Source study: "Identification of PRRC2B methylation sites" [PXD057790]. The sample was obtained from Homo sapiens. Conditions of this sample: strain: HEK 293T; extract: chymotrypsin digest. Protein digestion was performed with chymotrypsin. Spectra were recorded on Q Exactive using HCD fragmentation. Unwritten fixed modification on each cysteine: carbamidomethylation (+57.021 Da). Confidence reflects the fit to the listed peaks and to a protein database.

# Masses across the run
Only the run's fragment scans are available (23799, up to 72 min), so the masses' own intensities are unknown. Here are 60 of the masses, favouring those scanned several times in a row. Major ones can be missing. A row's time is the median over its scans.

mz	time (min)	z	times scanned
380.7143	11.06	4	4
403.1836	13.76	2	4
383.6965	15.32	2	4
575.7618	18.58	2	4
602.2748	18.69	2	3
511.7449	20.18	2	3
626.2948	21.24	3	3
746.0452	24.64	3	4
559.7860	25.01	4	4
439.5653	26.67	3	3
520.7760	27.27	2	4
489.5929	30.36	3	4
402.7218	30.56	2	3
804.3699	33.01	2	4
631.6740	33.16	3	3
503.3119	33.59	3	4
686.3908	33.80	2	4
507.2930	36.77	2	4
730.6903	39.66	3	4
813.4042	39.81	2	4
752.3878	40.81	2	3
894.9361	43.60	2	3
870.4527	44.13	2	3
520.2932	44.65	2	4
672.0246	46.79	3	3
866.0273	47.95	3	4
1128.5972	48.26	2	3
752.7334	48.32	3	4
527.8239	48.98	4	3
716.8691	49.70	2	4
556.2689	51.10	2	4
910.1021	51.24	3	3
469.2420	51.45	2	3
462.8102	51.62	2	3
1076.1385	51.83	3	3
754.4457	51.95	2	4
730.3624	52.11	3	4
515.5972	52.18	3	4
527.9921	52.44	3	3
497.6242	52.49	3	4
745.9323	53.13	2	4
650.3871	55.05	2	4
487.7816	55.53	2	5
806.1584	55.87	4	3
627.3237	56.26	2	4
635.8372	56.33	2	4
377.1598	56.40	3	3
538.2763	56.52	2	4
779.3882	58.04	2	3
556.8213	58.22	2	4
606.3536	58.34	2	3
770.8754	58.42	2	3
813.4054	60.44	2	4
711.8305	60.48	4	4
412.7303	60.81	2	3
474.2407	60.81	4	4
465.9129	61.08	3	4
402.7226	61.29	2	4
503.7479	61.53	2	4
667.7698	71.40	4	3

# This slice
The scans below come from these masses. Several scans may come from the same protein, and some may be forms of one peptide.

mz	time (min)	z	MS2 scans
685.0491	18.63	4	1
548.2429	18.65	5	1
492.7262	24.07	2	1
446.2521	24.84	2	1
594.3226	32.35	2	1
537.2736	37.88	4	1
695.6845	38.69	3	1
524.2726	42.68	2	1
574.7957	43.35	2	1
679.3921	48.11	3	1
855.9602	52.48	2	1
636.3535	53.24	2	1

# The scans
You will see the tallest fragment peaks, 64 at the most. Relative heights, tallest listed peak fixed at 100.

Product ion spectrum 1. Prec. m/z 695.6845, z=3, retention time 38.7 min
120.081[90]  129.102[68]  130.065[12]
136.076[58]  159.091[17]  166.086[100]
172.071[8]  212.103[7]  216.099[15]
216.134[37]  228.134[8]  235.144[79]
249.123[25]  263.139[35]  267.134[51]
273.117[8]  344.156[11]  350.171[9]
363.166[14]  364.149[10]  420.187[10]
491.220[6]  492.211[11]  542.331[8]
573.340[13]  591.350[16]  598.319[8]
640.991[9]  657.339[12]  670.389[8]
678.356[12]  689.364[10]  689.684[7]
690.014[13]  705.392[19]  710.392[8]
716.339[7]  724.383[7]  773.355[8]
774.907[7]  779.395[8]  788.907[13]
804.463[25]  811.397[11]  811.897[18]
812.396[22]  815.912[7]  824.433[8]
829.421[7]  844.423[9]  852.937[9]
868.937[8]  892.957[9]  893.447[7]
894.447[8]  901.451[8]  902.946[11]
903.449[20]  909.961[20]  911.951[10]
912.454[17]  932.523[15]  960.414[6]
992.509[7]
Call: VYSKLNVQKSNWEAGNTF
Match confidence: high, 99%
What each peak is:
ion	m/z
Imm-F	120.081
Imm-Y	136.076
Imm-W	159.091
y1	166.086
int. GN	172.071
int. NT	216.099
int. SK	216.134
int. LN	228.134
a2	235.144
y2-H2O	249.123
b2	263.139
y2	267.134
int. GNT	273.117
int. AGNT	344.156
b3	350.171
y3-H2O	363.166
y3-NH3	364.149
y4-H2O	420.187
y5-H2O	491.220
y5-NH3	492.211
b5-H2O	573.340
b5	591.350
prec-H2O+++	689.684
prec-NH3+++	690.014
b6	705.392
b12++	724.383
b13++	788.907
b7	804.463
b14-NH3++	815.912
b14++	824.433
b15-NH3++	844.423
b15++	852.937
b16-NH3++	901.451
y16-H2O++	902.946
y16-NH3++	903.449
b16++	909.961
y16++	911.951
y16++ iso1	912.454
b8	932.523

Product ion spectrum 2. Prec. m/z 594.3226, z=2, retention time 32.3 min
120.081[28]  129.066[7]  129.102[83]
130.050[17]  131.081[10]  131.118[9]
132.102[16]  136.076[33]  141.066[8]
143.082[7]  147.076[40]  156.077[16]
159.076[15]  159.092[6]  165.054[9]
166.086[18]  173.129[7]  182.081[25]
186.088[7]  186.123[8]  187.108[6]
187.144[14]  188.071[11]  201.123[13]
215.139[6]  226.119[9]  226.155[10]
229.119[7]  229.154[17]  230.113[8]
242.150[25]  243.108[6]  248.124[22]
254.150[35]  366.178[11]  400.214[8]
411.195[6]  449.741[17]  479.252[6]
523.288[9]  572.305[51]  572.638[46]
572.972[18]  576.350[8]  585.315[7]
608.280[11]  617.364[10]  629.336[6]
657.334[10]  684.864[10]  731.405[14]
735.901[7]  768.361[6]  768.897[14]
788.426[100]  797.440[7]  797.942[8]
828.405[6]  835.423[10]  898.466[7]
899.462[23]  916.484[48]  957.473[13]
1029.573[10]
Call: GTLQGNTREVL
Match confidence: high, 99%
From: Eukaryotic peptide chain release factor subunit 1 (ETF1, P62495)
What each peak is:
ion	m/z
a2	131.081
y1	132.102
b2-H2O	141.066
b2	159.076
b3-H2O	254.150
y8-H2O++	449.741
prec-H2O++	585.315
y5	617.364
y6	731.405
y7	788.426
y8-H2O	898.466
y8-NH3	899.462
y8	916.484
b9	957.473
y9	1029.573

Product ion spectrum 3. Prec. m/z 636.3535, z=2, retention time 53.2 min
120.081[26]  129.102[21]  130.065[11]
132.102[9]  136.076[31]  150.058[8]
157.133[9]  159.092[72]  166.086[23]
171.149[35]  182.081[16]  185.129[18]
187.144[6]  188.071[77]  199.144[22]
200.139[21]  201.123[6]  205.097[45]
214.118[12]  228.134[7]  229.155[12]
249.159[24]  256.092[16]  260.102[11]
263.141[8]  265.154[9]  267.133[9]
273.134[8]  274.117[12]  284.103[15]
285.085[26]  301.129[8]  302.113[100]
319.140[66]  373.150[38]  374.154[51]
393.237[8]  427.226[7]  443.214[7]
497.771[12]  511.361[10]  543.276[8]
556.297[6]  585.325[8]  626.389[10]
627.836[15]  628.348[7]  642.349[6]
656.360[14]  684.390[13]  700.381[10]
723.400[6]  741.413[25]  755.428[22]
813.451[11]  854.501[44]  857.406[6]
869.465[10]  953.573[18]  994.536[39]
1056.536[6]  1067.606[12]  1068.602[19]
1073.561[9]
Call: VVAKLDDLVNW
Match confidence: high, 99%
From: NADH dehydrogenase [ubiquinone] iron-sulfur protein 7, mitochondrial (NDUFS7, O75251)
What each peak is:
ion	m/z
Imm-W	159.092
a2	171.149
b2	199.144
y1	205.097
y2-H2O	301.129
y2-NH3	302.113
y2	319.140
int. DDLV	443.214
b5	511.361
b6	626.389
prec-NH3++	627.836
b7-H2O	723.400
b7	741.413
b8	854.501
y7-NH3	857.406
b9	953.573
y9-NH3	1056.536
b10	1067.606
y9	1073.561

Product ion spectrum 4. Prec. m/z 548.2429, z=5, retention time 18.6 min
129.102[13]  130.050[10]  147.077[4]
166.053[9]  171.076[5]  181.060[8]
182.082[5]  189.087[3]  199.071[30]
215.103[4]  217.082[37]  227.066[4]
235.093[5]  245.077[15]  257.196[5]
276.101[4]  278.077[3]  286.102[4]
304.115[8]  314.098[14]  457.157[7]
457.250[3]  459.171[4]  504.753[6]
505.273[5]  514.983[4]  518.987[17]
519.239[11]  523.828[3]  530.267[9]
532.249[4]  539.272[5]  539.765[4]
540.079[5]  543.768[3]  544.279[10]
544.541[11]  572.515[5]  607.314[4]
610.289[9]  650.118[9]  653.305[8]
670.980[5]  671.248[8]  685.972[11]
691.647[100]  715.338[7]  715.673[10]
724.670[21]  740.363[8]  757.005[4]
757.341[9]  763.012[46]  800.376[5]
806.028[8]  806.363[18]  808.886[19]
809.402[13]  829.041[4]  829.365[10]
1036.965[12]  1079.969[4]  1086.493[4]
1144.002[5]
Call: KKQQQEKEDAEHHPDEDVDESES
Match confidence: high, 99%
From: Crooked neck-like protein 1 (CRNKL1, Q9BZJ0)
What each peak is:
ion	m/z
b2++	129.102
int. DV	215.103
y2-H2O	217.082
int. ED-H2O	227.066
y2	235.093
int. ED	245.077
b2	257.196
y3-H2O	304.115
int. PDED	457.157
int. DEDV	459.171
b8-H2O++	505.273
b10++	607.314
b15+++	610.289
b16+++	653.305
int. PDEDVD	671.248
b17+++	691.647
b18+++	724.670
b12++	740.363
b19+++	763.012
b13-NH3++	800.376
b20+++	806.028
b20+++ iso1	806.363
b13++	808.886
b17++	1036.965
b18++	1086.493
b19++	1144.002

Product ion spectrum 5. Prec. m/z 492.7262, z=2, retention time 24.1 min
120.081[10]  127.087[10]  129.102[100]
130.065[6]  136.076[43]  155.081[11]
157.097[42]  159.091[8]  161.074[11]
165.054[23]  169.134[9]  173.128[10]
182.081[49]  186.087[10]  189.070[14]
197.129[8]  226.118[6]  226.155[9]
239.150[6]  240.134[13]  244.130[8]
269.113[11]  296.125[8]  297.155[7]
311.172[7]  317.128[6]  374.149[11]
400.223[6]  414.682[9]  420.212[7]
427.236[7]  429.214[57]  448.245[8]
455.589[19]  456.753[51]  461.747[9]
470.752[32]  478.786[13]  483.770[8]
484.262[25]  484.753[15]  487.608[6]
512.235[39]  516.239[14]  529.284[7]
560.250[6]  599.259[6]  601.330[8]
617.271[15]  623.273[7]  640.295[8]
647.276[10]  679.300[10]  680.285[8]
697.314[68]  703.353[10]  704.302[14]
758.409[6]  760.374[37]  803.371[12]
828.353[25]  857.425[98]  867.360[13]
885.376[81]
Call: not identified

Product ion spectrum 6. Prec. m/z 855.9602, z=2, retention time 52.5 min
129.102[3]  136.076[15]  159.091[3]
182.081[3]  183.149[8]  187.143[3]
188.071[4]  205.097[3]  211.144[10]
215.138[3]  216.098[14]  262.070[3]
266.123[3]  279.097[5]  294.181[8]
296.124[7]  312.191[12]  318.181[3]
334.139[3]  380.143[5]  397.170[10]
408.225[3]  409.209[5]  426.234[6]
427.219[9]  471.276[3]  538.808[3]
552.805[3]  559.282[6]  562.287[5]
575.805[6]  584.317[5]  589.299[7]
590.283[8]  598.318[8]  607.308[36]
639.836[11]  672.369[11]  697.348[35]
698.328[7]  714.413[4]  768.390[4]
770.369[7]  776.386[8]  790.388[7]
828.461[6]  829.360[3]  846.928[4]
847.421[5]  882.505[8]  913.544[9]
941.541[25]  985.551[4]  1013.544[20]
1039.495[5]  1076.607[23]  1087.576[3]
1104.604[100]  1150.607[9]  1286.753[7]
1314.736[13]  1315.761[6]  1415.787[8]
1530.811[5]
Call: TLERTINLYPLTNY
Match confidence: high, 99%
From: Cleavage and polyadenylation specificity factor subunit 5 (NUDT21, O43809)
What each peak is:
ion	m/z
Imm-Y	136.076
y1	182.081
int. PL-CO	183.149
a2	187.143
int. PL	211.144
b2	215.138
int. TN	216.098
y2-NH3	279.097
int. PLT-H2O	294.181
y2	296.124
int. PLT	312.191
y3-NH3	380.143
y3	397.170
int. PLTN	426.234
b8++	471.276
b9++	552.805
y5-H2O	589.299
y5-NH3	590.283
y5	607.308
b6	714.413
y6	770.369
b7	828.461
a8	913.544
b8	941.541
a9	1076.607
b9-NH3	1087.576
b9	1104.604
b11	1314.736
b12	1415.787
Apparently also in the isolation window: RSVSELPIMHQDWL [z=2] - y2 318.181, b5 559.282, b6 672.369, y5 698.328, y6 829.360, b8 882.505, b9 1013.544, y8 1039.495, b10 1150.607

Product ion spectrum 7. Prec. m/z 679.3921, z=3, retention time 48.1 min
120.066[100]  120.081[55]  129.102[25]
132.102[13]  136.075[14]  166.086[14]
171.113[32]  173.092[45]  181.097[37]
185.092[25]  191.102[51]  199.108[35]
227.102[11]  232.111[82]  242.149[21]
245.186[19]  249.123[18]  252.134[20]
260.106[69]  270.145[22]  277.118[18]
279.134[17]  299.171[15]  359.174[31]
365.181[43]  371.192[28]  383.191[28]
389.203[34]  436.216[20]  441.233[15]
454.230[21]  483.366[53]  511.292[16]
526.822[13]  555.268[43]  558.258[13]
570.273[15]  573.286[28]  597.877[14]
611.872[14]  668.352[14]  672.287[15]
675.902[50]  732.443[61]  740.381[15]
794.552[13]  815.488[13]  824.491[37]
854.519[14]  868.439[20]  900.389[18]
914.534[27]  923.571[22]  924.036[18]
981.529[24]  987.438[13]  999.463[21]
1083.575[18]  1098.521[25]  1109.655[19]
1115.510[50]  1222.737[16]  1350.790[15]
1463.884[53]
Call: no peptide assigned

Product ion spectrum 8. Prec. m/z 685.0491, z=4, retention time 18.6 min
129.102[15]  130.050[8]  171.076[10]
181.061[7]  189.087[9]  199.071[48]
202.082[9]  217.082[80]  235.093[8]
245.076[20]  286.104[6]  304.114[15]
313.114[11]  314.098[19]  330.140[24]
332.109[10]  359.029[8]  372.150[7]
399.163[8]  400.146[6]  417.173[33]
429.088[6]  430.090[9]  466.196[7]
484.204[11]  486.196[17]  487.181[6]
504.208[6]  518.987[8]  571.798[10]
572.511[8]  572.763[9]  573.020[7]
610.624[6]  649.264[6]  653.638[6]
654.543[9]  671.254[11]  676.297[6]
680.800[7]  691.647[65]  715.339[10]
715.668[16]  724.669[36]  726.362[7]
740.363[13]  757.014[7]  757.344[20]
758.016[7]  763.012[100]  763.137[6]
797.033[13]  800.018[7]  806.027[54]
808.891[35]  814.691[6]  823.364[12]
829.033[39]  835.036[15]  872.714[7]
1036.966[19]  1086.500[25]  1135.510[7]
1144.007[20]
Same neutral mass as scan 4, at another charge and at about the same time. Recurring here: scan 4's b17++, b17+++, b18++, b18+++, b19++, b19+++, b20+++ and y2.
Call: KKQQQEKEDAEHHPDEDVDESES
Match confidence: fairly high, 90%
From: Crooked neck-like protein 1 (CRNKL1, Q9BZJ0)
What each peak is:
ion	m/z
b2++	129.102
y2-H2O	217.082
y2	235.093
int. ED	245.076
y3-H2O	304.114
int. DES-H2O	314.098
int. DES	332.109
b9++	571.798
int. PDEDVD	671.254
prec-NH3++++	680.800
b17+++	691.647
b18+++	724.669
b12++	740.363
b19+++	763.012
b20+++	806.027
b13++	808.891
b21+++	835.036
b17++	1036.966
b18++	1086.500
b19-NH3++	1135.510
b19++	1144.007

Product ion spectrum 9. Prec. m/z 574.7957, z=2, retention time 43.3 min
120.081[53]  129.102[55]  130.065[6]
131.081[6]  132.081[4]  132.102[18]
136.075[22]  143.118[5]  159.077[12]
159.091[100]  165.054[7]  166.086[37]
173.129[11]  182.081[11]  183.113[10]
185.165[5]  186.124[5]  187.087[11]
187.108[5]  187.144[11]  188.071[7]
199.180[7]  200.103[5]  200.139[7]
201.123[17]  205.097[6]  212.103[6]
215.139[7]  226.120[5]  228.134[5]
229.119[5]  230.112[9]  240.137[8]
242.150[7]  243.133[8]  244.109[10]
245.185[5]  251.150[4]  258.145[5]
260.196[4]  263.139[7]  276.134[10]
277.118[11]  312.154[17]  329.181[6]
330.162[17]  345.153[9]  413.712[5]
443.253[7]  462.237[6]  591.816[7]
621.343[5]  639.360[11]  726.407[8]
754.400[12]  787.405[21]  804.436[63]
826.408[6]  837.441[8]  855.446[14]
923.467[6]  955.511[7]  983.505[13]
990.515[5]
Call: TGWPRGVTQF
Match confidence: high, 99%
From: Cleavage and polyadenylation specificity factor subunit 5 (NUDT21, O43809)
What each peak is:
ion	m/z
Imm-F	120.081
a2	131.081
b2	159.077
Imm-W	159.091
y1	166.086
int. VT-CO	173.129
int. VT-H2O	183.113
int. VT	201.123
int. TQ-H2O	212.103
int. TQ	230.112
int. GW	244.109
int. GVT	258.145
y2-H2O	276.134
y2-NH3	277.118
int. VTQ	329.181
b3	345.153
int. PRGVTQ	639.360
a7	726.407
b7	754.400
y7-NH3	787.405
y7	804.436
b8-H2O	837.441
b8	855.446
a9	955.511
b9	983.505
y8	990.515

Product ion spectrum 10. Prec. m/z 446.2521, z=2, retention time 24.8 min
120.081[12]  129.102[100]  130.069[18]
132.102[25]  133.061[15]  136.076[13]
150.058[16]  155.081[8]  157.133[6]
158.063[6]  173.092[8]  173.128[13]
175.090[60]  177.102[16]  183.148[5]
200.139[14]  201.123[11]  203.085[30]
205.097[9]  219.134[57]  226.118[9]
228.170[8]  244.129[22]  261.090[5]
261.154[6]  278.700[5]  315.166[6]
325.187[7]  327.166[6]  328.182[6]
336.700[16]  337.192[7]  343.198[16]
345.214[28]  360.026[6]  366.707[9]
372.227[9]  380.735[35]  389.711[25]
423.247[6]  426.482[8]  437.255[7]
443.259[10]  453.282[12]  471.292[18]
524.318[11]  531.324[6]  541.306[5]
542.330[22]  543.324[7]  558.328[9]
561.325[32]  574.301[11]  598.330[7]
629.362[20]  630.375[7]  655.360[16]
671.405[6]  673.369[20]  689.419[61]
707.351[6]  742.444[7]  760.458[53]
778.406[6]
Call: MAKDKVSL
Match confidence: high, 99%
What each peak is:
ion	m/z
y1	132.102
a2	175.090
int. AK	200.139
y2-H2O	201.123
b2	203.085
y2	219.134
int. KV	228.170
int. KD	244.129
int. AKD	315.166
b6-H2O++	328.182
y6-NH3++	336.700
b6++	337.192
int. DKV	343.198
y6++	345.214
int. KDK	372.227
y7++	380.735
int. AKDK	443.259
int. KDKV	471.292
y5	561.325
b5	574.301
b6-H2O	655.360
y6-H2O	671.405
b6	673.369
y6	689.419
y7-H2O	742.444
y7	760.458

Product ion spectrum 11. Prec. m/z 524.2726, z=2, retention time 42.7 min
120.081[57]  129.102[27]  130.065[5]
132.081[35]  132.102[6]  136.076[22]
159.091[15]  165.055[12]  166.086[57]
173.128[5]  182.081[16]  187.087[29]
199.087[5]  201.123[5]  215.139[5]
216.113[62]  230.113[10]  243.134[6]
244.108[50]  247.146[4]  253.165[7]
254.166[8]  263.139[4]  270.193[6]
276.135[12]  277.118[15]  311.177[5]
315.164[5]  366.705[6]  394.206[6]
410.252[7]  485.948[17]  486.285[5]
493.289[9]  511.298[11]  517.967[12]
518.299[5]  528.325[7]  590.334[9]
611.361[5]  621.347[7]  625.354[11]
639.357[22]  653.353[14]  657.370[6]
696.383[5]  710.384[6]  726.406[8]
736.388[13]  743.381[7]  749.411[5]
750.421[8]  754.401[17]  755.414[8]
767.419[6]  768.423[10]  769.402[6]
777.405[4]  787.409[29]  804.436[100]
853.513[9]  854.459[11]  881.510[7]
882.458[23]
Against scan 9, the neutral mass is about 101.05 Da lighter. The peaks in common include that scan's y1 and y7. Moved by the same mass: that scan's b3 to 244.108 (b2 here), b7 to 653.353 (b6 here), b8 to 754.401 (b7 here), b9 to 882.458 (b8 here).
Call: GWPRGVTQF
Match confidence: high, 99%
From: Cleavage and polyadenylation specificity factor subunit 5 (NUDT21, O43809)
What each peak is:
ion	m/z
Imm-F	120.081
Imm-W	159.091
y1	166.086
int. VT-CO	173.128
int. VT	201.123
a2	216.113
int. TQ	230.113
b2	244.108
y2-H2O	276.135
y2-NH3	277.118
y7-NH3++	394.206
int. PRGV	410.252
int. PRGVT	511.298
a6	625.354
int. PRGVTQ	639.357
b6	653.353
a7	726.406
b7-H2O	736.388
b7	754.401
y7-NH3	787.409
y7	804.436
a8	854.459
b8	882.458

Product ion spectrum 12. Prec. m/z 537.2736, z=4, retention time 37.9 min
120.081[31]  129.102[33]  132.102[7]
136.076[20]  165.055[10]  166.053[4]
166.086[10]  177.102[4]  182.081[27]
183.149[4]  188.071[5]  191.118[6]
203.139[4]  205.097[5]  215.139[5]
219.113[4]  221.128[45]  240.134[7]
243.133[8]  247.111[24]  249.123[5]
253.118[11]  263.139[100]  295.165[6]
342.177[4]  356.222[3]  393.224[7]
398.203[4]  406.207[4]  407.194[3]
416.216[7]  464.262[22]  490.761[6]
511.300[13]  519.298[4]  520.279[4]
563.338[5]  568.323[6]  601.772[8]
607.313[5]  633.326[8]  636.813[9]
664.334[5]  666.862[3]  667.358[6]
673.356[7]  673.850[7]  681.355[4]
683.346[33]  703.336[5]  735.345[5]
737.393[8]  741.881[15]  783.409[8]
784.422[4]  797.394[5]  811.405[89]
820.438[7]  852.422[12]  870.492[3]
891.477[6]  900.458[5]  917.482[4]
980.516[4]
Call: TFGTKEPLYEKDSSVAARF
Match confidence: high, 99%
From: Cleavage and polyadenylation specificity factor subunit 5 (NUDT21, O43809)
What each peak is:
ion	m/z
Imm-F	120.081
Imm-Y	136.076
y1	166.086
a2	221.128
b2	249.123
y3	393.224
b4	407.194
int. GTKE	416.216
y4	464.262
y9++	490.761
y17+++	633.326
y11++	636.813
b6	664.334
y7	737.393
y13++	741.881
y14-H2O++	797.394
y8	852.422
y9	980.516

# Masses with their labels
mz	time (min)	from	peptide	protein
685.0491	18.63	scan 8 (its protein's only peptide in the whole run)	KKQQQEKEDAEHHPDEDVDESES	CRNKL1 (rests on one peptide)
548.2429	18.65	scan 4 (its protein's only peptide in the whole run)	KKQQQEKEDAEHHPDEDVDESES	CRNKL1 (rests on one peptide)
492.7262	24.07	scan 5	unlabelled	-
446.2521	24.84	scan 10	MAKDKVSL	-
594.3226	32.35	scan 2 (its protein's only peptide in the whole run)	GTLQGNTREVL	ETF1 (rests on one peptide)
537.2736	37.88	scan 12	TFGTKEPLYEKDSSVAARF	NUDT21
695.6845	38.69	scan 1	VYSKLNVQKSNWEAGNTF	-
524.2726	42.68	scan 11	GWPRGVTQF	NUDT21
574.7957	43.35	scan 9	TGWPRGVTQF	NUDT21
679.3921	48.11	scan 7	unlabelled	-
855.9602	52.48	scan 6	TLERTINLYPLTNY	NUDT21
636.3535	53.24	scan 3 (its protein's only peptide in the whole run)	VVAKLDDLVNW	NDUFS7 (rests on one peptide)

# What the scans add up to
- Scans 6, 9, 11 and 12: 4 peptides of Cleavage and polyadenylation specificity factor subunit 5 (NUDT21, O43809). These scans cover residues 11-20 and 32-64 of its 227 residues.